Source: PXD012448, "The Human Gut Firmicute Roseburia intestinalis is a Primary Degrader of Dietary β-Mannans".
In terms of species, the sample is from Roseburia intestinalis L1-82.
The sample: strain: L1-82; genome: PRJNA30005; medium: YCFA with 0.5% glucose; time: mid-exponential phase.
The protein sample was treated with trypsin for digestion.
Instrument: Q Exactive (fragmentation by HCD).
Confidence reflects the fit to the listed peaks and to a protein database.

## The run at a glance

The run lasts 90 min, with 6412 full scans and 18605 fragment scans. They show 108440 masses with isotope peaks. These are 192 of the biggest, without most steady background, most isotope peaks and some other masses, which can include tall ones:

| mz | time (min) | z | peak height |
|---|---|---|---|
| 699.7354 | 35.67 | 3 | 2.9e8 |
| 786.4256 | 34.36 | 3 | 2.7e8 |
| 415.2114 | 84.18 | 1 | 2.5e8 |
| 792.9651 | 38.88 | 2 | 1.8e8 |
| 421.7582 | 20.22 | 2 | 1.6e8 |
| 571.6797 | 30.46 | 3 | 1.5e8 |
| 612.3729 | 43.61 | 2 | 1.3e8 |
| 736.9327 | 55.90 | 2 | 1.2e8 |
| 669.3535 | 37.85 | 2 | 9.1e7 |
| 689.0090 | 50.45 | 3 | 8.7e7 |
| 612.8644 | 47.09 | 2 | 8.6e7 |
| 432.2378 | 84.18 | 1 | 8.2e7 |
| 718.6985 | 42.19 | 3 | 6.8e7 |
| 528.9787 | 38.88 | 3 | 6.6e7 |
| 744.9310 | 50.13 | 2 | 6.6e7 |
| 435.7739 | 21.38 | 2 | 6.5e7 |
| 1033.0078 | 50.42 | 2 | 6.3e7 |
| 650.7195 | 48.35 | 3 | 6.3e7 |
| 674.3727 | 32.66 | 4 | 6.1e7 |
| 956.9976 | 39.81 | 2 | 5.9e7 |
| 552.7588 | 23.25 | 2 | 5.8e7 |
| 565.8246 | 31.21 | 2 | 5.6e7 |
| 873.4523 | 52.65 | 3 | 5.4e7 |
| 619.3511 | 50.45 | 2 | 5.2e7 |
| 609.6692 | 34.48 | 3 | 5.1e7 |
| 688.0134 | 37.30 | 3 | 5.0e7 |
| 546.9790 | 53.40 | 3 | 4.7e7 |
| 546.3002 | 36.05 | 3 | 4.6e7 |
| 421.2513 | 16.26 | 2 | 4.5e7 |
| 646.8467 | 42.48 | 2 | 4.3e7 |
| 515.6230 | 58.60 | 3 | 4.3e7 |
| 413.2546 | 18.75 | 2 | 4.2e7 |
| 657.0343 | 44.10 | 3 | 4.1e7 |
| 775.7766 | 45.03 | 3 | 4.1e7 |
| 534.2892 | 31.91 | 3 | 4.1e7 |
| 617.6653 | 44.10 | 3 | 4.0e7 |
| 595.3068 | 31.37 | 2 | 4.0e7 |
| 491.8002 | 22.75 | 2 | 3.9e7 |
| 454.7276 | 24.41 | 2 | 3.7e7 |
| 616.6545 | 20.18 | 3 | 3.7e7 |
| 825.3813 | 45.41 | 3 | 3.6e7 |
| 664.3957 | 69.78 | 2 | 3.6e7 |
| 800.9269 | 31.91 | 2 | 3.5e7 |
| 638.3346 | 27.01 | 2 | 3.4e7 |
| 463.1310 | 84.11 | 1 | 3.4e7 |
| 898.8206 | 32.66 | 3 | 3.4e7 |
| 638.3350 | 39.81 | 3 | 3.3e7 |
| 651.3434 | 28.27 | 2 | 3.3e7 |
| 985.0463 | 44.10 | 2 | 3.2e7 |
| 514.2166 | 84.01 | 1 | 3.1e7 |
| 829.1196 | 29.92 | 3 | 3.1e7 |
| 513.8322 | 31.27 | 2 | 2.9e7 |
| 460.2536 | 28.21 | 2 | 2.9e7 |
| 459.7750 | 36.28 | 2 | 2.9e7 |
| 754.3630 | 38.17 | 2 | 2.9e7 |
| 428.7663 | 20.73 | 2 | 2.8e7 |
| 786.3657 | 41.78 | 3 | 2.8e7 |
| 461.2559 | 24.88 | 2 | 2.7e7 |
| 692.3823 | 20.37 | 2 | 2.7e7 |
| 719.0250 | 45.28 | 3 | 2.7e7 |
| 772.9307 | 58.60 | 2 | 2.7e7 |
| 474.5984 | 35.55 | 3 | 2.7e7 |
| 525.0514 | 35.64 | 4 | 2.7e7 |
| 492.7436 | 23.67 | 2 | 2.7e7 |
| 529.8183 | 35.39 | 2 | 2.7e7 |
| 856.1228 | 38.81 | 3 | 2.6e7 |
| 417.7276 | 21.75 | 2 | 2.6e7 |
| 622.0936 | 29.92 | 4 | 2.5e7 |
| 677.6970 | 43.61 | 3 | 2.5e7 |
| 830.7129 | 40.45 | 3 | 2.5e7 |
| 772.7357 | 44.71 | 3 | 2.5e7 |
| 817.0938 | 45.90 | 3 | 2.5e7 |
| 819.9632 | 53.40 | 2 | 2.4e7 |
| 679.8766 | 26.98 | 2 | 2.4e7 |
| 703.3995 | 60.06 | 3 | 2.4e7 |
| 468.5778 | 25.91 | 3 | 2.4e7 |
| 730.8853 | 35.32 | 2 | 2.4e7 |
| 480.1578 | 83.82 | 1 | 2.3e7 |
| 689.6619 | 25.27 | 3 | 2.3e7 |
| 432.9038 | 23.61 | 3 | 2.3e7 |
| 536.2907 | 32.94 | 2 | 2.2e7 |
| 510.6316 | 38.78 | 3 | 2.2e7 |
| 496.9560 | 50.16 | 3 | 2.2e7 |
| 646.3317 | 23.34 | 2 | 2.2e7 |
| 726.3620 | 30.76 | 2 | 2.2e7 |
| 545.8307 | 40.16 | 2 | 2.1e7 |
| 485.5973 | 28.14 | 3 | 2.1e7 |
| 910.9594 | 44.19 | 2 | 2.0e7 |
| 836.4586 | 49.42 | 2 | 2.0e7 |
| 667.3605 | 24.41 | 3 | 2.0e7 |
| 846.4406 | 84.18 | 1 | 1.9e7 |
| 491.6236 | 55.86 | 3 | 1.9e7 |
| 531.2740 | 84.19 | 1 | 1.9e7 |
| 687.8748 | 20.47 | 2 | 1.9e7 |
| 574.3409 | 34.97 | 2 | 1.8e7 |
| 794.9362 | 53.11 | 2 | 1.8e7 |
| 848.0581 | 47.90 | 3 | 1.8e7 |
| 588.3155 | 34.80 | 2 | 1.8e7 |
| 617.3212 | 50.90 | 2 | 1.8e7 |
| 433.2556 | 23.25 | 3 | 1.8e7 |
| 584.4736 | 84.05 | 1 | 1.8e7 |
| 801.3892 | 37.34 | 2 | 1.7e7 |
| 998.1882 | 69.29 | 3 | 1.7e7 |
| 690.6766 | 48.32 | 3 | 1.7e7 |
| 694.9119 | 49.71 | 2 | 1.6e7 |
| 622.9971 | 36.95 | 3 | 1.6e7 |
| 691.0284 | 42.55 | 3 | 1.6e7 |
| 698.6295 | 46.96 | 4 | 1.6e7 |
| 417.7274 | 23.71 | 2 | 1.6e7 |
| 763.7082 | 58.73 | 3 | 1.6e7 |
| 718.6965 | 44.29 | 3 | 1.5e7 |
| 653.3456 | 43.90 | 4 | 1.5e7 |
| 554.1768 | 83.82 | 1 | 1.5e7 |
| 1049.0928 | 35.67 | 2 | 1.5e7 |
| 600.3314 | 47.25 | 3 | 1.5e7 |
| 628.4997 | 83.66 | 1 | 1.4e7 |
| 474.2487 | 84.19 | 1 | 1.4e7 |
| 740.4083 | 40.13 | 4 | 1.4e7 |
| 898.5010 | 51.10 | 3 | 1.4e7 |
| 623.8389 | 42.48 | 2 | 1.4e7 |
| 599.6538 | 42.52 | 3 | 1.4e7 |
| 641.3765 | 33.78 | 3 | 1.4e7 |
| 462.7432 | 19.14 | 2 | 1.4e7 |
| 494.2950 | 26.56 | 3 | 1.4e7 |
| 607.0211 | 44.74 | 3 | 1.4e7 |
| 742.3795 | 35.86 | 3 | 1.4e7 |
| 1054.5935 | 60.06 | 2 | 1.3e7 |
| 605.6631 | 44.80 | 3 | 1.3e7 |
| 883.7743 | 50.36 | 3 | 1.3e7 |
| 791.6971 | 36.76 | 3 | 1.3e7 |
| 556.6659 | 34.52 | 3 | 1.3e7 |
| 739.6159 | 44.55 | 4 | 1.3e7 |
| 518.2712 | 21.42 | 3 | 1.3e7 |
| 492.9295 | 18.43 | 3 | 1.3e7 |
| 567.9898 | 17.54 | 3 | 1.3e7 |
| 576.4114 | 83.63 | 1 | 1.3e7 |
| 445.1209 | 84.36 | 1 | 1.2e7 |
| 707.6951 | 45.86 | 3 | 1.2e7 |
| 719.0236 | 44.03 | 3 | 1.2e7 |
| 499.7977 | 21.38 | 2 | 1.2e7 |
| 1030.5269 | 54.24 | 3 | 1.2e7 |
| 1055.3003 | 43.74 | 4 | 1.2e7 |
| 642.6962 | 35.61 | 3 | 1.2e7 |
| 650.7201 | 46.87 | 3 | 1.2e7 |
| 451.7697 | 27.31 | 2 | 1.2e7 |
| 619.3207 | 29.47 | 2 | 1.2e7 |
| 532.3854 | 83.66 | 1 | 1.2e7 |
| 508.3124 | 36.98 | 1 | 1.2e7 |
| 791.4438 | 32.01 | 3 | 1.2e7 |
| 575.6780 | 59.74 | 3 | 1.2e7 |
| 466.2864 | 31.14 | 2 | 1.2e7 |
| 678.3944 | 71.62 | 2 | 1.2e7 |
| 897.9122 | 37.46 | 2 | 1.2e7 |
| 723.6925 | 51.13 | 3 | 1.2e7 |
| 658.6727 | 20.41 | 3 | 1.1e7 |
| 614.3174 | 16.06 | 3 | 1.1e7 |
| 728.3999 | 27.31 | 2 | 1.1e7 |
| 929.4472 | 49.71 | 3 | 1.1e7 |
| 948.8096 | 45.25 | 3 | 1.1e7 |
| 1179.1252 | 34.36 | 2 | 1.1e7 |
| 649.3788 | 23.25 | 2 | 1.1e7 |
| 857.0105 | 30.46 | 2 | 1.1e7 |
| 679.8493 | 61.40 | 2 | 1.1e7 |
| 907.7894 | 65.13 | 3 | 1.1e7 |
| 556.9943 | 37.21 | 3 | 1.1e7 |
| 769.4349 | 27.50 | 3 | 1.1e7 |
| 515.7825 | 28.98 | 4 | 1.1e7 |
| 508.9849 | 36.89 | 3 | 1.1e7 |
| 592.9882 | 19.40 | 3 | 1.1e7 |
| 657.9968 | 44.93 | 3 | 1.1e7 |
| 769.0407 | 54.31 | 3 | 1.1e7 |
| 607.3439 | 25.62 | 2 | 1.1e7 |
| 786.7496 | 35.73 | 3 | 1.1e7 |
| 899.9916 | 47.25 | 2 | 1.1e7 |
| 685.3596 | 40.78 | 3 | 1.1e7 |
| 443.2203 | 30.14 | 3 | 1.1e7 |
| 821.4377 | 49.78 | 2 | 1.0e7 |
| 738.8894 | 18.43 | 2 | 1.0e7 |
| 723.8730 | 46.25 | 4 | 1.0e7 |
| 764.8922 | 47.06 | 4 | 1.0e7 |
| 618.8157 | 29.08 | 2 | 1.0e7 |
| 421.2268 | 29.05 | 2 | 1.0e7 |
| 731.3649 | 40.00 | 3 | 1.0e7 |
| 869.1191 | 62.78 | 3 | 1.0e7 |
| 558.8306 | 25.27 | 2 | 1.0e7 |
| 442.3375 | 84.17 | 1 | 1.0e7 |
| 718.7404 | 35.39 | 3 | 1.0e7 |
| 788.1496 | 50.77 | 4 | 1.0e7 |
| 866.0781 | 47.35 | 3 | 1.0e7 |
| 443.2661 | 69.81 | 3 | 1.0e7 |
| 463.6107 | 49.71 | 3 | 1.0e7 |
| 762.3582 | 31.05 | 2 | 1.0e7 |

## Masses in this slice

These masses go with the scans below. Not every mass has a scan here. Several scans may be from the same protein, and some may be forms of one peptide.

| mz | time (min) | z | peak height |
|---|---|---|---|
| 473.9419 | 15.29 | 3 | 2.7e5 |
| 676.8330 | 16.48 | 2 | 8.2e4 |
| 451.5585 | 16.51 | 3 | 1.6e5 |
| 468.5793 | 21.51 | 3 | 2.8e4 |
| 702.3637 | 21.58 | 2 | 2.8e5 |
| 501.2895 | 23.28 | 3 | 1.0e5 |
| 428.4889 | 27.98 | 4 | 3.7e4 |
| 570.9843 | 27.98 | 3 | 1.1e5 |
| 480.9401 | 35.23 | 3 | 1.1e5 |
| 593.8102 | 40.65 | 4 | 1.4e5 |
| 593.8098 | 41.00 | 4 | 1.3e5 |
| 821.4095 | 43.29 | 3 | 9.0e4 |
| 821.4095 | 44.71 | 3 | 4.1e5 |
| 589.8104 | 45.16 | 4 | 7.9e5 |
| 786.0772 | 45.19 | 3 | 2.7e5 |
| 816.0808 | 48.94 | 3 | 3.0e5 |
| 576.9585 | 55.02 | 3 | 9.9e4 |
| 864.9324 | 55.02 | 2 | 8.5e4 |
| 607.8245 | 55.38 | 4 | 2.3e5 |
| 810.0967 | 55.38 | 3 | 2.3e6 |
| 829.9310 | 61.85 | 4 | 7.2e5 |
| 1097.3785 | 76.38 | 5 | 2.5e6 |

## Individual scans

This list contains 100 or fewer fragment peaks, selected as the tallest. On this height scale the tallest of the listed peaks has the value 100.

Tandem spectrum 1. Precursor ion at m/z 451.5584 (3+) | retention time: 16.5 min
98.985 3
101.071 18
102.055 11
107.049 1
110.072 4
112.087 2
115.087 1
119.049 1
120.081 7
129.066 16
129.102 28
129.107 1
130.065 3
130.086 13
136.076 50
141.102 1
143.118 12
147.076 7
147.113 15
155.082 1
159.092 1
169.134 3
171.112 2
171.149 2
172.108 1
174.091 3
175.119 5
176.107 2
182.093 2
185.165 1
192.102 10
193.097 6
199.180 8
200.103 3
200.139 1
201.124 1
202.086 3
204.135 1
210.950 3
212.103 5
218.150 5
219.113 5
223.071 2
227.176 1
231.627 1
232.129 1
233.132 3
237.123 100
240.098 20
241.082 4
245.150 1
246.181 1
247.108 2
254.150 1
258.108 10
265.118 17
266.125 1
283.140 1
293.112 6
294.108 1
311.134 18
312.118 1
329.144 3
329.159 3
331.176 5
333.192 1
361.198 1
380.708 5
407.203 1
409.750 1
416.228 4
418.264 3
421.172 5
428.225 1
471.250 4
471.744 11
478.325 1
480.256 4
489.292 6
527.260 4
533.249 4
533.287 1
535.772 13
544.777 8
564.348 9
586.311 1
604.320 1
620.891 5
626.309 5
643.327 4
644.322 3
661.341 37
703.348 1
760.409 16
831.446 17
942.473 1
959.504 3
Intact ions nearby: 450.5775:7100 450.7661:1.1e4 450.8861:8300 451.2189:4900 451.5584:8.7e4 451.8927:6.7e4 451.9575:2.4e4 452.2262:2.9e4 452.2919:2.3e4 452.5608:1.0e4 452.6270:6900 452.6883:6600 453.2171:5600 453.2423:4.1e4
Suggested sequence: TYEQAVGDRWK
Estimated confidence: firm
From: Aspartate-semialdehyde dehydrogenase (asd, C7GFF4)
Identified fragments: {"y1": 147.11, "y2": 333.19, "y3": 489.29, "y3^2+": 245.15, "y4": 604.32, "y5": 661.34, "y5^2+": 331.18, "y6": 760.41, "y6^2+": 380.71, "y7": 831.45, "y7^2+": 416.23, "y8": 959.50, "y8^2+": 480.26, "y9^2+": 544.78, "y10^2+": 626.31, "b2": 265.12, "y1-H2O": 129.10, "y1-NH3": 130.09, "y4-H2O": 586.31, "y5-H2O": 643.33, "y8-NH3": 942.47, "y8-H2O^2+": 471.25, "y8-NH3^2+": 471.74, "y9-H2O^2+": 535.77, "b2-H2O": 247.11, "a2": 237.12, "internal AV-CO": 143.12, "internal AV": 171.11, "internal QA-CO": 172.11, "internal QA": 200.10, "internal EQ-H2O": 240.10, "internal EQ": 258.11, "internal YE": 293.11, "internal EQA-H2O": 311.13, "internal EQA": 329.14, "internal GDR": 329.16, "internal YEQ": 421.17, "internal VGDR": 428.23, "imm. Q": 101.07, "imm. E": 102.06, "imm. R-NH3": 112.09, "imm. Y": 136.08, "imm. W": 159.09}

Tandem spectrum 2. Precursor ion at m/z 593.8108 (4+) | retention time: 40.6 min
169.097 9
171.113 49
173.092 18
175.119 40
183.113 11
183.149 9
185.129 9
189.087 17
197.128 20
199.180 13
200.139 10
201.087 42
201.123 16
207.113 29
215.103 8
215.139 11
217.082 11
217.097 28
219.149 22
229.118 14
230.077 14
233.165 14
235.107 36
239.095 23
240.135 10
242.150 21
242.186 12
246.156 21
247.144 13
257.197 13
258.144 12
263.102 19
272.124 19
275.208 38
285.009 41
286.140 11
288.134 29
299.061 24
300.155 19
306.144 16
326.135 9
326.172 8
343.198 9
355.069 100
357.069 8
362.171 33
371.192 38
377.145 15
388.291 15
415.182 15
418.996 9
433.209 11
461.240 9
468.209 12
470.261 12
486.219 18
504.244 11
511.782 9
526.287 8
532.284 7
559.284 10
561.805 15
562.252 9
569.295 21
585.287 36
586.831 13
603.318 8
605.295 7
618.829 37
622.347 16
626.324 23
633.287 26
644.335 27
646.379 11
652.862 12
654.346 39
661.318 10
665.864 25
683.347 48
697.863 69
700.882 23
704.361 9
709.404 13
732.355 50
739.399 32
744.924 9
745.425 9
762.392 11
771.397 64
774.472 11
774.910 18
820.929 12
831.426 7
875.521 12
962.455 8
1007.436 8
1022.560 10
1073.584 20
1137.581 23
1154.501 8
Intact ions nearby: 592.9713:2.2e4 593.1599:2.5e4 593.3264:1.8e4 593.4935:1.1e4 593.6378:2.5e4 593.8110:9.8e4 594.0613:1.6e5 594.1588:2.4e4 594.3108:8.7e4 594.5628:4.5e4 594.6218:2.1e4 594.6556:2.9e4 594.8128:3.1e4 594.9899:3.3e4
Suggested sequence: VAAEVDFVFSAVDM[Oxidation]TKEEIKK
Estimated confidence: firm
From: Aspartate-semialdehyde dehydrogenase (asd, C7GFF4)
Identified fragments: {"y2": 275.21, "y3": 388.29, "y5": 646.38, "y6": 774.47, "y7": 875.52, "y8": 1022.56, "y8^2+": 511.78, "y9": 1137.58, "y9^2+": 569.30, "y10^2+": 618.83, "y11^2+": 654.35, "y12^2+": 697.86, "y13^2+": 771.40, "y14^2+": 820.93, "b2": 171.11, "b3": 242.15, "b4": 371.19, "b5": 470.26, "b6": 585.29, "b7": 732.36, "b8": 831.43, "y2-H2O": 257.20, "y9-CH4SO": 1073.58, "y10-CH4SO^2+": 586.83, "y11-CH4SO^2+": 622.35, "y12-CH4SO^2+": 665.86, "y13-CH4SO^2+": 739.40, "y13-H2O^2+": 762.39, "a4": 343.20, "a7": 704.36, "internal SAV-H2O": 240.14, "internal SAV": 258.14, "internal AAE": 272.12, "internal AVD": 286.14, "internal FSA-H2O": 288.13, "internal AEV": 300.16, "internal FSA": 306.14, "internal VDF": 362.17, "internal AEVD": 415.18, "internal VDFV": 461.24}

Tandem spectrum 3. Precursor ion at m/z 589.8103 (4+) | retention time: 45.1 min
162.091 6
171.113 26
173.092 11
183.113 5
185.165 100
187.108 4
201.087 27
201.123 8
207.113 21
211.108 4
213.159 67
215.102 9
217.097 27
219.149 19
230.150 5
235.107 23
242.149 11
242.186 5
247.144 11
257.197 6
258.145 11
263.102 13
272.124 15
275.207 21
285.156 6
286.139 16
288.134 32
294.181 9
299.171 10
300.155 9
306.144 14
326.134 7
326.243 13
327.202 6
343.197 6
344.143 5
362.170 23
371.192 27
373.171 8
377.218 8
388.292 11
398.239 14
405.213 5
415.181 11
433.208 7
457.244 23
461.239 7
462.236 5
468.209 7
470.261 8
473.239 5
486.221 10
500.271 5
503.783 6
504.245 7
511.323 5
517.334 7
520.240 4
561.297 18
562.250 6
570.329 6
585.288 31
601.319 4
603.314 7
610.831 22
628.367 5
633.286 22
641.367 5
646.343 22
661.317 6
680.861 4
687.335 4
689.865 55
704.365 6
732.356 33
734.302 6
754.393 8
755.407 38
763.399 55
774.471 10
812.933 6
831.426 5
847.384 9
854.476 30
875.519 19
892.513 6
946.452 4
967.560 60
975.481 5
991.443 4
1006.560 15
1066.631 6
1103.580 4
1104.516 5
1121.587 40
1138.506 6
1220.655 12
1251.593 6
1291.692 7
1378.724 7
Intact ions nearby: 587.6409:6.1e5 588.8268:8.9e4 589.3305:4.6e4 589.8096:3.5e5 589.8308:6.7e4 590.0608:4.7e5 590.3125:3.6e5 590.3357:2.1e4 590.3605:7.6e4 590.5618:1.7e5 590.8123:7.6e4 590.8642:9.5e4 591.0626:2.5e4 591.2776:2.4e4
Relative to scan 2, this peptide measures about 16.00 Da lighter. Recurring here: scan 2's b5, b6, b7, b8, y2, y3, y6 and y7. Moved by the same mass, divided by the ion's charge: that scan's y8 to 1006.56, y8^2+ to 503.78, y9 to 1121.59, y9^2+ to 561.30, y10^2+ to 610.83.
Suggested sequence: VAAEVDFVFSAVDMTKEEIKK
Estimated confidence: firm
From: Aspartate-semialdehyde dehydrogenase (asd, C7GFF4)
Identified fragments: {"y2": 275.21, "y3": 388.29, "y4": 517.33, "y6": 774.47, "y7": 875.52, "y8": 1006.56, "y8^2+": 503.78, "y9": 1121.59, "y9^2+": 561.30, "y10": 1220.66, "y10^2+": 610.83, "y11": 1291.69, "y11^2+": 646.34, "y12": 1378.72, "y12^2+": 689.87, "y13^2+": 763.40, "y14^2+": 812.93, "b2": 171.11, "b3": 242.15, "b4": 371.19, "b5": 470.26, "b6": 585.29, "b7": 732.36, "b8": 831.43, "y2-H2O": 257.20, "y5-H2O": 628.37, "y9-H2O": 1103.58, "y12-H2O^2+": 680.86, "y13-H2O^2+": 754.39, "a4": 343.20, "a7": 704.37, "internal SAV": 258.15, "internal AAE": 272.12, "internal AVD": 286.14, "internal FSA-H2O": 288.13, "internal AEV": 300.16, "internal FSA": 306.14, "internal EVD-H2O": 326.13, "internal EVD": 344.14, "internal VDF": 362.17, "internal SAVD": 373.17, "internal VFSA": 405.21, "internal AEVD": 415.18, "internal VDFV": 461.24, "internal KEEI": 500.27}

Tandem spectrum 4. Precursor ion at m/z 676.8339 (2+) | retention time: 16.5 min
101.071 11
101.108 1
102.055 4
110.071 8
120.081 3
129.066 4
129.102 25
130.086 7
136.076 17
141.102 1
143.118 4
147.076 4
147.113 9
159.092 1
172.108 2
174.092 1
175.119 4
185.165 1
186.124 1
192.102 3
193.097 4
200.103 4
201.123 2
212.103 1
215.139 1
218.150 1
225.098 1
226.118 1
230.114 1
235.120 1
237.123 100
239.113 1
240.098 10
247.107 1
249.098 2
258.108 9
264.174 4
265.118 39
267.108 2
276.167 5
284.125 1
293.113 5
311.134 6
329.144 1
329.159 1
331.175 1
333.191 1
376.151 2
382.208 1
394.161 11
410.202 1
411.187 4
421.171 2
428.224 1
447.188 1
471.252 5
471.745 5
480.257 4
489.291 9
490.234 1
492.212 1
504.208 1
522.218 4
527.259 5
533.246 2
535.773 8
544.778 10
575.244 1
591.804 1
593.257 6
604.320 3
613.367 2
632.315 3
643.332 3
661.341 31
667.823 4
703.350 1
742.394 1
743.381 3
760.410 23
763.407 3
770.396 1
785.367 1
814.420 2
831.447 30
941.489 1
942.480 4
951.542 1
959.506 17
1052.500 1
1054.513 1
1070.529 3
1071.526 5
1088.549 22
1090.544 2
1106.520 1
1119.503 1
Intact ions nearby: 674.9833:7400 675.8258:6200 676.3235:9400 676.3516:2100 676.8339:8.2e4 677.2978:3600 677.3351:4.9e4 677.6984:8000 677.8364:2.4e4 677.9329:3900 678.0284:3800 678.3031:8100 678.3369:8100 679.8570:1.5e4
The same neutral mass as scan 1, in a different charge state and at about the same time. Shared peaks include scan 1's y4, y5, y5^2+, y6, y7, y8, y8^2+ and y9^2+.
Suggested sequence: TYEQAVGDRWK
Estimated confidence: firm
From: Aspartate-semialdehyde dehydrogenase (asd, C7GFF4)
Identified fragments: {"y1": 147.11, "y2": 333.19, "y3": 489.29, "y4": 604.32, "y5": 661.34, "y5^2+": 331.18, "y6": 760.41, "y7": 831.45, "y8": 959.51, "y8^2+": 480.26, "y9": 1088.55, "y9^2+": 544.78, "b2": 265.12, "b3": 394.16, "b4": 522.22, "b5": 593.26, "y1-H2O": 129.10, "y1-NH3": 130.09, "y5-H2O": 643.33, "y6-H2O": 742.39, "y6-NH3": 743.38, "y7-NH3": 814.42, "y8-H2O": 941.49, "y8-NH3": 942.48, "y8-H2O^2+": 471.25, "y8-NH3^2+": 471.75, "y9-H2O": 1070.53, "y9-NH3": 1071.53, "y9-H2O^2+": 535.77, "b2-H2O": 247.11, "b3-H2O": 376.15, "b4-H2O": 504.21, "b5-H2O": 575.24, "a2": 237.12, "prec-H2O^2+": 667.82, "internal QA-CO": 172.11, "internal QA": 200.10, "internal EQ-CO": 230.11, "internal EQ-H2O": 240.10, "internal EQ": 258.11, "internal YE": 293.11, "internal EQA-H2O": 311.13, "internal EQA": 329.14, "internal GDR": 329.16, "internal YEQ": 421.17, "internal VGDR": 428.22, "internal YEQA": 492.21, "imm. Q": 101.07, "imm. K": 101.11, "imm. E": 102.06, "imm. Y": 136.08, "imm. W": 159.09}

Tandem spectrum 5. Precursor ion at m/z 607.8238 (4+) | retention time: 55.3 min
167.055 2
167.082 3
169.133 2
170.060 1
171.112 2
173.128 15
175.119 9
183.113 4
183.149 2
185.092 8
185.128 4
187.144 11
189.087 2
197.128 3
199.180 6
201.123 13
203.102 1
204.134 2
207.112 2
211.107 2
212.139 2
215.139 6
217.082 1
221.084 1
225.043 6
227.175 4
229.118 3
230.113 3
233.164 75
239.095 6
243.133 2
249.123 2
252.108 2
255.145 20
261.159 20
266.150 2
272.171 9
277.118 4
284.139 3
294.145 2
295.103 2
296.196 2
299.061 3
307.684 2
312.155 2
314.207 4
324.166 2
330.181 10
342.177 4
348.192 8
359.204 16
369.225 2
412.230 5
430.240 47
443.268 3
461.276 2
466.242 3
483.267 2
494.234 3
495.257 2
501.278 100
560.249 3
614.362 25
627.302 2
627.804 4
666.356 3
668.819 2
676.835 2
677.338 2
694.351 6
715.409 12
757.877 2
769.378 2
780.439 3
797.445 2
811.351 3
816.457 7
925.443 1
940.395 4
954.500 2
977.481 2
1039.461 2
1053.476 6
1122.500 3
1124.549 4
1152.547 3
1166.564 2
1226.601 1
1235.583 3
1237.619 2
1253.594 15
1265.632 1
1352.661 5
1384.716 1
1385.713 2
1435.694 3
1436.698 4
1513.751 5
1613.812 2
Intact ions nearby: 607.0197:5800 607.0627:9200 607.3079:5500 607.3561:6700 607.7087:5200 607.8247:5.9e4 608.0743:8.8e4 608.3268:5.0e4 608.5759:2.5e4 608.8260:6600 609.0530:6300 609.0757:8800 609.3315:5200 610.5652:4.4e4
Suggested sequence: FISLLENHPWFEVTTIAASPR
Estimated confidence: firm
From: Aspartate-semialdehyde dehydrogenase (asd, C7GFF4)
Identified fragments: {"y1": 175.12, "y2": 272.17, "y3": 359.20, "y4": 430.24, "y5": 501.28, "y6": 614.36, "y6^2+": 307.68, "y7": 715.41, "y8": 816.46, "b2": 261.16, "b3": 348.19, "b4": 461.28, "b8": 954.50, "b11": 1384.72, "b12": 1513.75, "y2-NH3": 255.15, "y3-NH3": 342.18, "y4-H2O": 412.23, "y4-NH3^2+": 207.11, "y5-H2O": 483.27, "b3-H2O": 330.18, "b4-H2O": 443.27, "a2": 233.16, "internal SP-H2O": 167.08, "internal IS-CO": 173.13, "internal IS-H2O": 183.11, "internal SP": 185.09, "internal IA": 185.13, "internal TI-CO": 187.14, "internal TI-H2O": 197.13, "internal LL-CO": 199.18, "internal IS": 201.12, "internal TT": 203.10, "internal EV-H2O": 211.11, "internal TI": 215.14, "internal LL": 227.18, "internal EV": 229.12, "internal AAS": 230.11, "internal LE": 243.13, "internal FE-CO": 249.12, "internal NH": 252.11, "internal FE": 277.12, "internal PW": 284.14, "internal ISL-H2O": 296.20, "internal ISL": 314.21, "internal LENH": 494.23, "internal PWFE": 560.25, "b11 13C": 1385.71}

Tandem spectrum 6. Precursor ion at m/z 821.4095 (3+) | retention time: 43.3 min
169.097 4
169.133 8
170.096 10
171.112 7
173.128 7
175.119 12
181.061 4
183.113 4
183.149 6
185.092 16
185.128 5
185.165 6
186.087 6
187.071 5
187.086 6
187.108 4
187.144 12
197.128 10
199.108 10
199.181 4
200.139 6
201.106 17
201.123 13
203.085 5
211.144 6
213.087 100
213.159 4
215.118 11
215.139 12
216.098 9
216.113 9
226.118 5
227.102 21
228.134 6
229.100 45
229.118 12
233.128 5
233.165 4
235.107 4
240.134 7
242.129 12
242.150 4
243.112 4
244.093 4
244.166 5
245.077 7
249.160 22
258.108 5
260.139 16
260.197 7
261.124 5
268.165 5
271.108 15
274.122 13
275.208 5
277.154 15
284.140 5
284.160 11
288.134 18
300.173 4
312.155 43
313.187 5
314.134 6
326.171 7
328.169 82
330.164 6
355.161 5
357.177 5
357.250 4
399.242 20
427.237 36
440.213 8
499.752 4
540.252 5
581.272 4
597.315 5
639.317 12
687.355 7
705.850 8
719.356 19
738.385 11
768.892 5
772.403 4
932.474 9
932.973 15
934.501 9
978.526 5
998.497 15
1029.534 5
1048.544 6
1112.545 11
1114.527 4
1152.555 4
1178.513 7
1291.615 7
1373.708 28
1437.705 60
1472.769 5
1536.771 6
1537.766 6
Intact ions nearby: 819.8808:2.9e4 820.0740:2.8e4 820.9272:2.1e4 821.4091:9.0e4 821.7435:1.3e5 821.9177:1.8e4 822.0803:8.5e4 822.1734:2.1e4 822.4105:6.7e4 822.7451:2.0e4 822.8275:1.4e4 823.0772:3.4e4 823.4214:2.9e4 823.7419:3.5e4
Suggested sequence: WTPDVPMVVPEVNPEHM[Oxidation]EVIK
Estimated confidence: good
From: Aspartate-semialdehyde dehydrogenase (asd, C7GFF4)
Identified fragments: {"y2": 260.20, "y6": 772.40, "y8": 998.50, "y8^2+": 499.75, "y9": 1112.55, "y12": 1437.71, "y12^2+": 719.36, "y13": 1536.77, "y13^2+": 768.89, "y16^2+": 932.47, "b2": 288.13, "y8-CH4SO": 934.50, "y9-CH4SO": 1048.54, "y12-CH4SO": 1373.71, "y12-CH4SO^2+": 687.36, "y13-CH4SO": 1472.77, "b5-H2O": 581.27, "a2": 260.14, "y16^2+ 13C": 932.97, "y13 13C": 1537.77}

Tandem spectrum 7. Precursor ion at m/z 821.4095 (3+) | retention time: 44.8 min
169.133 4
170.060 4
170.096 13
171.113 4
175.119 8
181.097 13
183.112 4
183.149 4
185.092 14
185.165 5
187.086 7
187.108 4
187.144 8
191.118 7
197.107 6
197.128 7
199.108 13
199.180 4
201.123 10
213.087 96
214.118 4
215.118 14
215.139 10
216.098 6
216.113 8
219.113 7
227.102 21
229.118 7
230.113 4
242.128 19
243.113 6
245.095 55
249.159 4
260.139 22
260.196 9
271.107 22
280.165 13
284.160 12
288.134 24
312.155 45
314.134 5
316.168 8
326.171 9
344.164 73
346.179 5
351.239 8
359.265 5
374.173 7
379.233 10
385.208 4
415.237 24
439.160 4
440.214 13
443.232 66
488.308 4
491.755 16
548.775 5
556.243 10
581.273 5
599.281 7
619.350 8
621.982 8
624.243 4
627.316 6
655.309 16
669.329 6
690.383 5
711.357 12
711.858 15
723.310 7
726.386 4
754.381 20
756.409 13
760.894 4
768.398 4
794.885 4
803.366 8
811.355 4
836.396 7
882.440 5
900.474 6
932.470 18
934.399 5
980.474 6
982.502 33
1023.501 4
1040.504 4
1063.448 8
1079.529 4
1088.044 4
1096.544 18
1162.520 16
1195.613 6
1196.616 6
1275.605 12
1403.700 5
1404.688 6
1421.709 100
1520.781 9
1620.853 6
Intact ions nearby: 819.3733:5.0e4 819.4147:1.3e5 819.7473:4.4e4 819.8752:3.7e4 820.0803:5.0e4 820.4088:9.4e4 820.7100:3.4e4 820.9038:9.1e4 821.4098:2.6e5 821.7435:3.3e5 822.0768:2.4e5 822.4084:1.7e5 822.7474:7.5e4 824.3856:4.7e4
Same precursor as scan 6, but 2 min later. A modification may sit on another residue here, which would move the fragments between the two sites. Recurring here: scan 6's b2, y2 and y16^2+.
Suggested sequence: WTPDVPM[Oxidation]VVPEVNPEHMEVIK
Estimated confidence: firm
From: Aspartate-semialdehyde dehydrogenase (asd, C7GFF4)
Identified fragments: {"y2": 260.20, "y3": 359.27, "y4": 488.31, "y5": 619.35, "y6": 756.41, "y7^2+": 443.23, "y8": 982.50, "y8^2+": 491.76, "y9": 1096.54, "y9^2+": 548.78, "y10": 1195.61, "y12": 1421.71, "y12^2+": 711.36, "y13": 1520.78, "y13^2+": 760.89, "y16^2+": 932.47, "y19^2+": 1088.04, "b2": 288.13, "b5": 599.28, "y12-H2O": 1403.70, "y12-NH3": 1404.69, "y16-CH4SO^2+": 900.47, "b5-H2O": 581.27, "b9-H2O": 1023.50, "a2": 260.14, "internal PDV": 312.16, "internal TPD": 314.13, "internal VPE": 326.17, "internal VPM[Oxidation]": 344.16, "internal M[Oxidation]VV": 346.18, "internal PEVN": 440.21, "internal PDVPM[Oxidation]": 556.24, "internal PEHME": 624.24, "internal PDVPM[Oxidation]V": 655.31, "internal PM[Oxidation]VVPE": 669.33, "internal PEHMEV": 723.31, "y12^2+ 13C": 711.86, "y10 13C": 1196.62}

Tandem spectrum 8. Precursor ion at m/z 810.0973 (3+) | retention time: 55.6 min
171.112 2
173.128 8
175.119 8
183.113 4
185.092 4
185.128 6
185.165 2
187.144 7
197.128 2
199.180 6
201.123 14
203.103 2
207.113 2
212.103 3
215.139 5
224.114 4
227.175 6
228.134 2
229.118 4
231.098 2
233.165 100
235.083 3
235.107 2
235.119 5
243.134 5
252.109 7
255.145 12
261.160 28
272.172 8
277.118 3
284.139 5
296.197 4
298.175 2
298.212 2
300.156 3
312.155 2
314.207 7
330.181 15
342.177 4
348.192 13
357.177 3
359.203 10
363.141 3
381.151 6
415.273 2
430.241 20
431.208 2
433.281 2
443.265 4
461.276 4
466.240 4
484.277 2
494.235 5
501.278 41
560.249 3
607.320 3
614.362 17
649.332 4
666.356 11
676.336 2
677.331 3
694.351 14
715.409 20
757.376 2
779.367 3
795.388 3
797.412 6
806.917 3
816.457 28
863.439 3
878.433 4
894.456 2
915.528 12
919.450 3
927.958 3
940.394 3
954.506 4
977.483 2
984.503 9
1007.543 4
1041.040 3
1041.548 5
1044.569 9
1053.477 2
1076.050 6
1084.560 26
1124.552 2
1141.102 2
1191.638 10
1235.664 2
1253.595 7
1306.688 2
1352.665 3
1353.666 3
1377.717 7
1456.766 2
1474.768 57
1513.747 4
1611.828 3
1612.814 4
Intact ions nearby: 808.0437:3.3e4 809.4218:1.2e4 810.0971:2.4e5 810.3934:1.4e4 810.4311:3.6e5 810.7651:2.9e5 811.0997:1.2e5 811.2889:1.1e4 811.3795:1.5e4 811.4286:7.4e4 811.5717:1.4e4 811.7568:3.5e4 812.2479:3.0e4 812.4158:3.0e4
The same neutral mass as scan 5, at another charge and at about the same time. Shared peaks include that scan's y1, y2, y3, y4, y5, y6, y7 and y8.
Suggested sequence: FISLLENHPWFEVTTIAASPR
Estimated confidence: firm
From: Aspartate-semialdehyde dehydrogenase (asd, C7GFF4)
Identified fragments: {"y1": 175.12, "y2": 272.17, "y3": 359.20, "y4": 430.24, "y5": 501.28, "y6": 614.36, "y7": 715.41, "y8": 816.46, "y9": 915.53, "y10": 1044.57, "y11": 1191.64, "y12": 1377.72, "y13": 1474.77, "y14": 1611.83, "y15^2+": 863.44, "y16^2+": 927.96, "y17^2+": 984.50, "y18^2+": 1041.04, "y19^2+": 1084.56, "y20^2+": 1141.10, "b2": 261.16, "b3": 348.19, "b4": 461.28, "b8": 954.51, "b12": 1513.75, "b12^2+": 757.38, "b13": 1612.81, "b13^2+": 806.92, "y2-NH3": 255.15, "y3-NH3": 342.18, "y4-NH3^2+": 207.11, "y13-H2O": 1456.77, "y14-H2O^2+": 797.41, "y16-NH3^2+": 919.45, "y19-NH3^2+": 1076.05, "b3-H2O": 330.18, "b4-H2O": 443.27, "a2": 233.17, "a4": 433.28, "internal IS-CO": 173.13, "internal IS-H2O": 183.11, "internal SP": 185.09, "internal IA": 185.13, "internal TI-CO": 187.14, "internal TI-H2O": 197.13, "internal LL-CO": 199.18, "internal IS": 201.12, "internal TT": 203.10, "internal TI": 215.14, "internal NH-CO": 224.11, "internal LL": 227.18, "internal EV": 229.12, "internal HP": 235.12, "internal LE": 243.13, "internal NH": 252.11, "internal FE": 277.12, "internal PW": 284.14, "internal ISL-H2O": 296.20, "internal ISL": 314.21, "internal LEN": 357.18, "internal ENH-H2O": 363.14, "internal ENH": 381.15, "internal PWF": 431.21, "internal LENH": 494.24, "internal PWFE": 560.25, "y18^2+ 13C": 1041.55}

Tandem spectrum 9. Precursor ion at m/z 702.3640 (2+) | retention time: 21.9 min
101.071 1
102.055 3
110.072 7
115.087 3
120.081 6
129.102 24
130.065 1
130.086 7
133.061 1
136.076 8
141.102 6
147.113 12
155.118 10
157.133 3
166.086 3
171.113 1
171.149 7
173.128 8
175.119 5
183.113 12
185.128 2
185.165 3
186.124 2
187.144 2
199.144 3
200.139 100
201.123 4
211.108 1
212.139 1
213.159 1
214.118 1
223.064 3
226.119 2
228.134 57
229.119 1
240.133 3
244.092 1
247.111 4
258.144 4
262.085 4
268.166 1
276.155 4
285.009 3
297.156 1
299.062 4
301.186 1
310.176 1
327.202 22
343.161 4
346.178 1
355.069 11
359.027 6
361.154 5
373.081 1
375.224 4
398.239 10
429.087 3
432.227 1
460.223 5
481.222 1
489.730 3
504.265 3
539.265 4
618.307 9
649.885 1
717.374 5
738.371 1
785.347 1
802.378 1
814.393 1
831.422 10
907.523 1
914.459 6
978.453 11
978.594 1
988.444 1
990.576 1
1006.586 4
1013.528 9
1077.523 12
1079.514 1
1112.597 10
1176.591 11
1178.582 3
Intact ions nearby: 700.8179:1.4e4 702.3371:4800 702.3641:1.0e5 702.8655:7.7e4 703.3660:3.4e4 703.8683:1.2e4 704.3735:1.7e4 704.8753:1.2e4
Suggested sequence: NIVVM[Oxidation]NVNEVEK
Estimated confidence: firm
From: Aspartate-semialdehyde dehydrogenase (asd, C7GFF4)
Identified fragments: {"y1": 147.11, "y2": 276.16, "y3": 375.22, "y4": 504.27, "y5": 618.31, "y6": 717.37, "y7": 831.42, "y8": 978.45, "y8^2+": 489.73, "y9": 1077.52, "y9^2+": 539.27, "y10": 1176.59, "b2": 228.13, "b3": 327.20, "y1-H2O": 129.10, "y1-NH3": 130.09, "y2-H2O": 258.14, "y7-NH3": 814.39, "y8-CH4SO": 914.46, "y8-NH3^2+": 481.22, "y9-CH4SO": 1013.53, "y10-CH4SO": 1112.60, "b2-NH3": 211.11, "b3-NH3": 310.18, "a2": 200.14, "internal VV-CO": 171.15, "internal IV-CO": 185.17, "internal NV-CO": 186.12, "internal VV": 199.14, "internal EV-CO": 201.12, "internal IV": 213.16, "internal NV": 214.12, "internal EV": 229.12, "internal NE": 244.09, "internal VM[Oxidation]": 247.11, "internal M[Oxidation]N": 262.09, "internal VNE": 343.16, "internal VVM[Oxidation]": 346.18, "internal VM[Oxidation]N": 361.15, "internal VVM[Oxidation]N": 460.22, "imm. E": 102.06}

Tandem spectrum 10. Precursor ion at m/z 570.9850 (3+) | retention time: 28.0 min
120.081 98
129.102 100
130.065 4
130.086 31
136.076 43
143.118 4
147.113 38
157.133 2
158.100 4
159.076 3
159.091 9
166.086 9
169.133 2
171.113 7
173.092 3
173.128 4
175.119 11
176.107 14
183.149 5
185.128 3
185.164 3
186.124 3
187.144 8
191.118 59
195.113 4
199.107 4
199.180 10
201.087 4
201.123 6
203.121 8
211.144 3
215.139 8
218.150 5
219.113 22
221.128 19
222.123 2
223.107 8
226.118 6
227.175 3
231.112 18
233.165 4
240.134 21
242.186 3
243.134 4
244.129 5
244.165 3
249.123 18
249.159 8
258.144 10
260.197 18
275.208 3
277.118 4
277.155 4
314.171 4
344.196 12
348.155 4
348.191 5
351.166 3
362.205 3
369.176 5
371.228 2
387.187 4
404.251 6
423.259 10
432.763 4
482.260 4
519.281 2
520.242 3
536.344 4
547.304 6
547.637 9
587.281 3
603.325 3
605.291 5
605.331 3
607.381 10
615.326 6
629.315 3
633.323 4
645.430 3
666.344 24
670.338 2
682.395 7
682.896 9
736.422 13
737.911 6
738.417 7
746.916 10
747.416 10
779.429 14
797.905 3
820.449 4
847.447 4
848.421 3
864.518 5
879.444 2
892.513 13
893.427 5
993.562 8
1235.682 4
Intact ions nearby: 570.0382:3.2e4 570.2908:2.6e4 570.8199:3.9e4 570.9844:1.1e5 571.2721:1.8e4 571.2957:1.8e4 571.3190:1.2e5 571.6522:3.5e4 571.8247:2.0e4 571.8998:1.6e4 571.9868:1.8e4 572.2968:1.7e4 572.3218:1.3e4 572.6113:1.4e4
Suggested sequence: AFEKELEKEALYLK
Estimated confidence: good
Lower-ranked matches: AFEKEIEKEALYLK - speculative
These differ only by I and L, which have the same mass.
From: DNA-binding helix-turn-helix protein (ROSINTL182_07353, C7GBR8)
Identified fragments for the first candidate: {"y1": 147.11, "y2": 260.20, "y3": 423.26, "y4": 536.34, "y5": 607.38, "y6": 736.42, "y7": 864.52, "y7^2+": 432.76, "y8": 993.56, "y10": 1235.68, "y11^2+": 682.40, "y12^2+": 746.92, "y13^2+": 820.45, "y13^3+": 547.30, "b2": 219.11, "b3": 348.16, "b5": 605.29, "y1-H2O": 129.10, "y1-NH3": 130.09, "y2-H2O": 242.19, "y12-H2O^2+": 737.91, "b5-H2O": 587.28, "a2": 191.12, "internal AL-CO": 157.13, "internal EA-CO": 173.09, "internal AL": 185.13, "internal EA": 201.09, "internal EL-CO": 215.14, "internal EK-H2O": 240.13, "internal EL": 243.13, "internal FE-CO": 249.12, "internal LY-CO": 249.16, "internal EK": 258.14, "internal FE": 277.12, "internal LY": 277.16, "internal EAL": 314.17, "internal ALY": 348.19, "internal EKE-H2O": 369.18, "internal KEL": 371.23, "internal EKE": 387.19, "imm. F": 120.08, "imm. Y": 136.08, "y13^3+ 13C": 547.64, "y11^2+ 13C": 682.90, "y12-H2O^2+ 13C": 738.42, "y12^2+ 13C": 747.42}

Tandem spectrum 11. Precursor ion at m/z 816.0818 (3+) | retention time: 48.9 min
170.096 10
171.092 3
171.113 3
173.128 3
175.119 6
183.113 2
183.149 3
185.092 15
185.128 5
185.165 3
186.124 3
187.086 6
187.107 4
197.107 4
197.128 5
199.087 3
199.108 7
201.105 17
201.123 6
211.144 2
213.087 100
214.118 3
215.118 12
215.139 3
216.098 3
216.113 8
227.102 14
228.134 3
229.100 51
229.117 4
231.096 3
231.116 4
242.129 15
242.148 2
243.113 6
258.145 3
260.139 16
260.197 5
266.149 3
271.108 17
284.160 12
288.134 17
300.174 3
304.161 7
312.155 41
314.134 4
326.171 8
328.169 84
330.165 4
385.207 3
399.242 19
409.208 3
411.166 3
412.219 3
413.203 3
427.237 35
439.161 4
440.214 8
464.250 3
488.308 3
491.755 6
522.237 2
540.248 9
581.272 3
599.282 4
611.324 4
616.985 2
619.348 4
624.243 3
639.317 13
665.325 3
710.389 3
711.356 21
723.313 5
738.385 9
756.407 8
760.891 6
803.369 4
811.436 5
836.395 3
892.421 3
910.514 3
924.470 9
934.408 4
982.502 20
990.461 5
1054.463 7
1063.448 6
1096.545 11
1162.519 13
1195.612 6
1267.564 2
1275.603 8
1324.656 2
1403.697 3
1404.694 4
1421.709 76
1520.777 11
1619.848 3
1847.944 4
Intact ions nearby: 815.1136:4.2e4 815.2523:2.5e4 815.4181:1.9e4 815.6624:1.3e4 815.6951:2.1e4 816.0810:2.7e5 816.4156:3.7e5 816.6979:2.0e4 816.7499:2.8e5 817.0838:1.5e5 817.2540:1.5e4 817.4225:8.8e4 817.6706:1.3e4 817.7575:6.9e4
Compared with scan 6, the neutral mass is about 15.98 Da lighter. Shared peaks include that scan's b2 and y2. Moved by the same mass, divided by the ion's charge: that scan's y6 to 756.41, y8 to 982.50, y8^2+ to 491.76, y9 to 1096.55, y12 to 1421.71.
Suggested sequence: WTPDVPMVVPEVNPEHMEVIK
Estimated confidence: firm
From: Aspartate-semialdehyde dehydrogenase (asd, C7GFF4)
Identified fragments: {"y2": 260.20, "y4": 488.31, "y5": 619.35, "y6": 756.41, "y8": 982.50, "y8^2+": 491.76, "y9": 1096.55, "y10": 1195.61, "y11": 1324.66, "y12": 1421.71, "y12^2+": 711.36, "y13": 1520.78, "y13^2+": 760.89, "y14": 1619.85, "y16": 1847.94, "y16^2+": 924.47, "b2": 288.13, "b5": 599.28, "y12-H2O": 1403.70, "y12-NH3": 1404.69, "b5-H2O": 581.27, "a2": 260.14, "internal PDV": 312.16, "internal TPD": 314.13, "internal VPE": 326.17, "internal VPM": 328.17, "internal PDVP": 409.21, "internal TPDV": 413.20, "internal VPMV": 427.24, "internal PEVN": 440.21, "internal PDVPM": 540.25, "internal PEHME": 624.24, "internal PDVPMV": 639.32, "internal PEHMEV": 723.31}

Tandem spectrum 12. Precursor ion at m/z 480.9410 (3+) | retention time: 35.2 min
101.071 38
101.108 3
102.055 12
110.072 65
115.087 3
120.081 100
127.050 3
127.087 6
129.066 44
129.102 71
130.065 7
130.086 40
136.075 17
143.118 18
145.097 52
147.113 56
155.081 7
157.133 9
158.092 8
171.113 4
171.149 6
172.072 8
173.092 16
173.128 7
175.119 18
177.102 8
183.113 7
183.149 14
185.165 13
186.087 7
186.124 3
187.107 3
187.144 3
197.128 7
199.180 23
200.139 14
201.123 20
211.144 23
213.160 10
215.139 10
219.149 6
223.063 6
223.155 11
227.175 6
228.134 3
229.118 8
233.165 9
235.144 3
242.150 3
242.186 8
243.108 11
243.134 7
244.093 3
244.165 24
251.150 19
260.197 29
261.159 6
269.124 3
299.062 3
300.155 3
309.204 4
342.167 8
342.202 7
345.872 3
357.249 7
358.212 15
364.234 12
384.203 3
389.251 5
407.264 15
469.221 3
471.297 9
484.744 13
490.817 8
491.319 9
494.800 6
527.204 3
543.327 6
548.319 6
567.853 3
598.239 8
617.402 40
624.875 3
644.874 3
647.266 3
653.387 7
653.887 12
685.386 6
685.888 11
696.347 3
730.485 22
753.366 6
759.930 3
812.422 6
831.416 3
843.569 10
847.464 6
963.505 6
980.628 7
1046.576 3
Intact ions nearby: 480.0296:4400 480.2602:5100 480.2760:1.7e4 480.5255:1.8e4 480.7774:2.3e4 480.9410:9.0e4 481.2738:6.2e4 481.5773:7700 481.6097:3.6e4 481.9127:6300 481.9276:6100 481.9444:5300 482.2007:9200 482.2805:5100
Suggested sequence: AGNAM[Oxidation]HILPLFLK
Estimated confidence: firm
From: DNA-binding helix-turn-helix protein (ROSINTL182_07353, C7GBR8)
Identified fragments: {"y1": 147.11, "y2": 260.20, "y3": 407.26, "y5": 617.40, "y5^2+": 309.20, "y6": 730.49, "y7": 843.57, "y8": 980.63, "y8^2+": 490.82, "y12^2+": 685.39, "b2": 129.07, "b3": 243.11, "b6": 598.24, "y1-H2O": 129.10, "y1-NH3": 130.09, "y2-H2O": 242.19, "y3-H2O": 389.25, "y12-CH4SO^2+": 653.39, "a2": 101.07, "internal PLF": 358.21, "internal HIL": 364.23, "internal AM[Oxidation]HI": 469.22, "internal LPLF": 471.30, "imm. K": 101.11, "imm. H": 110.07, "imm. F": 120.08, "y8^2+ 13C": 491.32}

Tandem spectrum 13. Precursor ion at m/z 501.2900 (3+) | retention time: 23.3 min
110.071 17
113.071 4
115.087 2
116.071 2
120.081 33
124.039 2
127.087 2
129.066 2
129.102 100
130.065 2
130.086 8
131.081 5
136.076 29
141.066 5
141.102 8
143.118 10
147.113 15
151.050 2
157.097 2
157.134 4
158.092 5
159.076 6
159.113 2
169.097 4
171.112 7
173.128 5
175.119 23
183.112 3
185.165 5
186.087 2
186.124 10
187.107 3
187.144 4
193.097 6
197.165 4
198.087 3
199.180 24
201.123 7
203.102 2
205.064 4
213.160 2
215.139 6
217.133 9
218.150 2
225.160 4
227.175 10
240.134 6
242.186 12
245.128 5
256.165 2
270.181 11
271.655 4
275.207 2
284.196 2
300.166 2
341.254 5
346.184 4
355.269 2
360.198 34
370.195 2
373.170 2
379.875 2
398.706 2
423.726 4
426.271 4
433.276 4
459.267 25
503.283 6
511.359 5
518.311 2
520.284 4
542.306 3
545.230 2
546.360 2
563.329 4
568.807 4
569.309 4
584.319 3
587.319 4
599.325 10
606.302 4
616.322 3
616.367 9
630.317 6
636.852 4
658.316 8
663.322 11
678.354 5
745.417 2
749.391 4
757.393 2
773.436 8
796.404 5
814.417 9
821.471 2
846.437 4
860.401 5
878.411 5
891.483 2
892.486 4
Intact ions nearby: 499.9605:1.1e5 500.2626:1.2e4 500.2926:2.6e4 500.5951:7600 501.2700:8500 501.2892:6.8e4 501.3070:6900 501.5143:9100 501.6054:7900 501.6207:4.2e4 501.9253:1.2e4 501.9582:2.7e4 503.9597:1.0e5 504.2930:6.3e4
Suggested sequence: LKVGILGGTGM[Oxidation]VGQR
Estimated confidence: firm
From: Aspartate-semialdehyde dehydrogenase (asd, C7GFF4)
Identified fragments: {"y1": 175.12, "y3": 360.20, "y4": 459.27, "y5": 606.30, "y6": 663.32, "y9": 878.41, "b2": 242.19, "b3": 341.25, "b5": 511.36, "y1-NH3": 158.09, "y5-CH4SO": 542.31, "y6-CH4SO": 599.33, "y8-CH4SO": 757.39, "y9-CH4SO": 814.42, "y9-H2O": 860.40, "b2-NH3": 225.16, "internal VGI": 270.18, "internal GIL": 284.20}
Looks chimeric with: ERDGSLPADGAFIR, charge 3, m/z 501.92; its peaks: b5 545.23, y5 563.33, b6 658.32, y6 678.35, y7 749.39

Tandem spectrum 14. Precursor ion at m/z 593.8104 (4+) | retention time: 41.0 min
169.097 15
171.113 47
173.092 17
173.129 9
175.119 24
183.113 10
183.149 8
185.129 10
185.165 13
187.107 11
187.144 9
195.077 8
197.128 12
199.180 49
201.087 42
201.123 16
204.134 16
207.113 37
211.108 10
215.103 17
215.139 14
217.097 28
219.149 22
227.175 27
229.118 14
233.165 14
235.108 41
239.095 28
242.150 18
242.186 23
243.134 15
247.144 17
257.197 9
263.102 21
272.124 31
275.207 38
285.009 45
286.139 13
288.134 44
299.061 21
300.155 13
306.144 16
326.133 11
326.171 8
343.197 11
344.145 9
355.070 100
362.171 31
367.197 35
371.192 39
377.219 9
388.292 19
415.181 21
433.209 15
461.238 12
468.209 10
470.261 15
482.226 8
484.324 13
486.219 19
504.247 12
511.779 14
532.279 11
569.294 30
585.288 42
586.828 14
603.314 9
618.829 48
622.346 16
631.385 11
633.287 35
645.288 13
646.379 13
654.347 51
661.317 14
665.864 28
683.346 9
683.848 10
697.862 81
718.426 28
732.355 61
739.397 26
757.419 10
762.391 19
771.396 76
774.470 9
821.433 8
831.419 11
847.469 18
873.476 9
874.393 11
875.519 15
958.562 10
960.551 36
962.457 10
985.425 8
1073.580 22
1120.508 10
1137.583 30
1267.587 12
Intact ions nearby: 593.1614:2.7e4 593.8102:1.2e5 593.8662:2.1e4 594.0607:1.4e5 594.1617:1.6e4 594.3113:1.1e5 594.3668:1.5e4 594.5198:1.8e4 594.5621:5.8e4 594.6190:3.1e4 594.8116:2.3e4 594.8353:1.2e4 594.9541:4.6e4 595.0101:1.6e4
Same precursor as scan 2 and at about the same time. The peaks in common include that scan's y7, y8^2+, y9, y9^2+, y10^2+, y11^2+, y12^2+ and y13^2+.
Suggested sequence: VAAEVDFVFSAVDM[Oxidation]TKEEIKK
Estimated confidence: firm
From: Aspartate-semialdehyde dehydrogenase (asd, C7GFF4)
Identified fragments: {"y2": 275.21, "y3": 388.29, "y5": 646.38, "y6": 774.47, "y7": 875.52, "y8^2+": 511.78, "y9": 1137.58, "y9^2+": 569.29, "y10^2+": 618.83, "y11^2+": 654.35, "y12^2+": 697.86, "y13^2+": 771.40, "b2": 171.11, "b3": 242.15, "b4": 371.19, "b5": 470.26, "b6": 585.29, "b7": 732.36, "b8": 831.42, "y2-H2O": 257.20, "y8-CH4SO": 958.56, "y9-CH4SO": 1073.58, "y10-CH4SO^2+": 586.83, "y11-CH4SO^2+": 622.35, "y12-CH4SO^2+": 665.86, "y13-CH4SO^2+": 739.40, "y13-H2O^2+": 762.39, "a4": 343.20, "internal AAE": 272.12, "internal AVD": 286.14, "internal FSA-H2O": 288.13, "internal AEV": 300.16, "internal FSA": 306.14, "internal EVD-H2O": 326.13, "internal EVD": 344.15, "internal VDF": 362.17, "internal AEVD": 415.18, "internal VDFV": 461.24}

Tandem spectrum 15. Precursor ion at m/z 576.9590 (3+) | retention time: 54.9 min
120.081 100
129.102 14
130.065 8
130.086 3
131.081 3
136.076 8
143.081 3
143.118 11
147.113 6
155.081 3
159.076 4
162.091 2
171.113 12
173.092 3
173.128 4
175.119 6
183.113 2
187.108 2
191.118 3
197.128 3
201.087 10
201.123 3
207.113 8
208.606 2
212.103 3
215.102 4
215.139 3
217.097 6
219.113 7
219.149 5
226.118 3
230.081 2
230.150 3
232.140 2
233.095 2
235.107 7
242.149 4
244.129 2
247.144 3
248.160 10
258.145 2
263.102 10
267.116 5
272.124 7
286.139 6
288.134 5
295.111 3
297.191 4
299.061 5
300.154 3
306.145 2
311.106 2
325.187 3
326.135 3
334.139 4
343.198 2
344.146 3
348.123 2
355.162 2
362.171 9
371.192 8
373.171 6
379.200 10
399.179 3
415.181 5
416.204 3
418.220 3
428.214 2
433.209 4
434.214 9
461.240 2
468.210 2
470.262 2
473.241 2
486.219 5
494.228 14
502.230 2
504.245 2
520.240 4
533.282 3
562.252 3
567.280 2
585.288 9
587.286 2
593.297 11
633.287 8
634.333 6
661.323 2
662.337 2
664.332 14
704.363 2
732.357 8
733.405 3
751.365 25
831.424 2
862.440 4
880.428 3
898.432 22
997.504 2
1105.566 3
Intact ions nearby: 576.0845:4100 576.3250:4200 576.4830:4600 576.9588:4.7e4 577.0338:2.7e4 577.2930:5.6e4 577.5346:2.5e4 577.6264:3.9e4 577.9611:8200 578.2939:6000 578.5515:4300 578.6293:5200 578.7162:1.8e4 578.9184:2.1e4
Compared with scan 3, this peptide measures about 627.36 Da lighter. The peaks in common include scan 3's b2, b3, b4, b5, b6, b7 and b8. Moved by the same mass: that scan's y6 to 147.11 (y1 here), y7 to 248.16 (y2 here), y8 to 379.20 (y3 here), y9 to 494.23 (y4 here), y10 to 593.30 (y5 here).
Suggested sequence: VAAEVDFVFSAVDMTK
Estimated confidence: firm
From: Aspartate-semialdehyde dehydrogenase (asd, C7GFF4)
Identified fragments: {"y1": 147.11, "y2": 248.16, "y3": 379.20, "y4": 494.23, "y5": 593.30, "y6": 664.33, "y7": 751.37, "y8": 898.43, "y9": 997.50, "b2": 171.11, "b3": 242.15, "b4": 371.19, "b5": 470.26, "b6": 585.29, "b7": 732.36, "b8": 831.42, "y1-H2O": 129.10, "y1-NH3": 130.09, "y2-H2O": 230.15, "y3-NH3": 362.17, "y8-H2O": 880.43, "b6-H2O": 567.28, "a2": 143.12, "a4": 343.20, "a7": 704.36, "internal SA-CO": 131.08, "internal AA": 143.08, "internal SA": 159.08, "internal AE-CO": 173.09, "internal VD-CO": 187.11, "internal AE": 201.09, "internal FS-CO": 207.11, "internal VD": 215.10, "internal FS-H2O": 217.10, "internal FV-CO": 219.15, "internal MT": 233.10, "internal FS": 235.11, "internal FV": 247.14, "internal SAV": 258.15, "internal DF": 263.10, "internal AAE": 272.12, "internal AVD": 286.14, "internal FSA-H2O": 288.13, "internal AEV": 300.15, "internal FSA": 306.15, "internal EVD-H2O": 326.14, "internal EVD": 344.15, "internal DMT": 348.12, "internal SAVD": 373.17, "internal AEVD": 415.18, "internal VDFV": 461.24, "imm. F": 120.08}

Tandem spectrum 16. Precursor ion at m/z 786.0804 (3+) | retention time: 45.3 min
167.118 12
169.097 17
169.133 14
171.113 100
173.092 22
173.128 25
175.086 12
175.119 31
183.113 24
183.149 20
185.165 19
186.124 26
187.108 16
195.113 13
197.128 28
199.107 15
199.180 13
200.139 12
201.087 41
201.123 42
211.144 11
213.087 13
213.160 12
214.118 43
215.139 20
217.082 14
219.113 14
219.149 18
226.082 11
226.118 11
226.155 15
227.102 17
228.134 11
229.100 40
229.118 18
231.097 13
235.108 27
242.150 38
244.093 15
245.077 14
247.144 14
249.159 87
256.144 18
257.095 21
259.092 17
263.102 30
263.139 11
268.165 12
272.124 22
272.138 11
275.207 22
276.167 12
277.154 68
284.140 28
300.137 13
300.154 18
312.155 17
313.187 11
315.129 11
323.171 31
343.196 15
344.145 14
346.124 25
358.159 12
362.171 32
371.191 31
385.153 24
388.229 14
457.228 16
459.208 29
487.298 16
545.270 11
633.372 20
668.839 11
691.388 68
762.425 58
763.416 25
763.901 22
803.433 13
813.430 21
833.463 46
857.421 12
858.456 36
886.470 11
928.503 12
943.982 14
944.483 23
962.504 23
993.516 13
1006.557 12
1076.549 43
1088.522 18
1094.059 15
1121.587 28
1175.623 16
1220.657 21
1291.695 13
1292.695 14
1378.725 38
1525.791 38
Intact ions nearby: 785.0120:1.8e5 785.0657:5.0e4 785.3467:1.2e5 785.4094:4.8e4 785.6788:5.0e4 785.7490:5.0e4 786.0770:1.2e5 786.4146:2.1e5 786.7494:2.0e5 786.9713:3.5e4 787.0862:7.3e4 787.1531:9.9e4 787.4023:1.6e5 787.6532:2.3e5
Same neutral mass as scan 3, at another charge and at about the same time. Recurring here: that scan's b3, b4, y2, y8, y9, y10, y11 and y12.
Suggested sequence: VAAEVDFVFSAVDMTKEEIKK
Estimated confidence: firm
From: Aspartate-semialdehyde dehydrogenase (asd, C7GFF4)
Identified fragments: {"y2": 275.21, "y8": 1006.56, "y9": 1121.59, "y10": 1220.66, "y11": 1291.70, "y12": 1378.73, "y13": 1525.79, "y15^2+": 886.47, "y16^2+": 943.98, "y17^2+": 993.52, "b2": 171.11, "b3": 242.15, "b4": 371.19, "a4": 343.20, "y16^2+ 13C": 944.48, "y11 13C": 1292.70}

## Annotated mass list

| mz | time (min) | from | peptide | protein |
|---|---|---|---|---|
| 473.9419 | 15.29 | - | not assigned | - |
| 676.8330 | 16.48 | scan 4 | TYEQAVGDRWK | asd |
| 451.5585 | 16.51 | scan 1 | TYEQAVGDRWK | asd |
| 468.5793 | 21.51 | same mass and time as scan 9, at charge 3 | NIVVM[Oxidation]NVNEVEK | asd |
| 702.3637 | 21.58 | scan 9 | NIVVM[Oxidation]NVNEVEK | asd |
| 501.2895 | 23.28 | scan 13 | LKVGILGGTGM[Oxidation]VGQR | asd |
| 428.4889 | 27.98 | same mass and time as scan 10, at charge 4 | AFEKELEKEALYLK | DNA-binding helix-turn-helix protein (C7GBR8) |
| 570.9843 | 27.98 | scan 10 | AFEKELEKEALYLK | DNA-binding helix-turn-helix protein (C7GBR8) |
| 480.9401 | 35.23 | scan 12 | AGNAM[Oxidation]HILPLFLK | DNA-binding helix-turn-helix protein (C7GBR8) |
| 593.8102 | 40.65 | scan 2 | VAAEVDFVFSAVDM[Oxidation]TKEEIKK | asd |
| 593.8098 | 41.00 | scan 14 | VAAEVDFVFSAVDM[Oxidation]TKEEIKK | asd |
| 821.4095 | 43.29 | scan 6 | WTPDVPMVVPEVNPEHM[Oxidation]EVIK | asd |
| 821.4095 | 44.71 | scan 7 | WTPDVPM[Oxidation]VVPEVNPEHMEVIK | asd |
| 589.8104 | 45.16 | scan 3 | VAAEVDFVFSAVDMTKEEIKK | asd |
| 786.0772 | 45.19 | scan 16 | VAAEVDFVFSAVDMTKEEIKK | asd |
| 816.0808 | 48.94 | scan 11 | WTPDVPMVVPEVNPEHMEVIK | asd |
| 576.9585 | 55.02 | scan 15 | VAAEVDFVFSAVDMTK | asd |
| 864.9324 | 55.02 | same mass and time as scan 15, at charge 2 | VAAEVDFVFSAVDMTK | asd |
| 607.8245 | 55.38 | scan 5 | FISLLENHPWFEVTTIAASPR | asd |
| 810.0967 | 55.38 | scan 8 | FISLLENHPWFEVTTIAASPR | asd |
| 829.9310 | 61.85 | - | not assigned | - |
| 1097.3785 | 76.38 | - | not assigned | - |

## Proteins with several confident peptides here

- Scans 1, 2, 3, 4, 5, 6, 7, 8, 9, 11, 13, 14, 15 and 16: 7 peptides of Aspartate-semialdehyde dehydrogenase (asd, C7GFF4). These scans cover residues 5-40, 45-55, 66-98 and 119-139 of its 363 residues.
- Scans 10 and 12: 2 peptides of DNA-binding helix-turn-helix protein (ROSINTL182_07353, C7GBR8). These scans cover residues 128-140 and 217-230 of its 234 residues.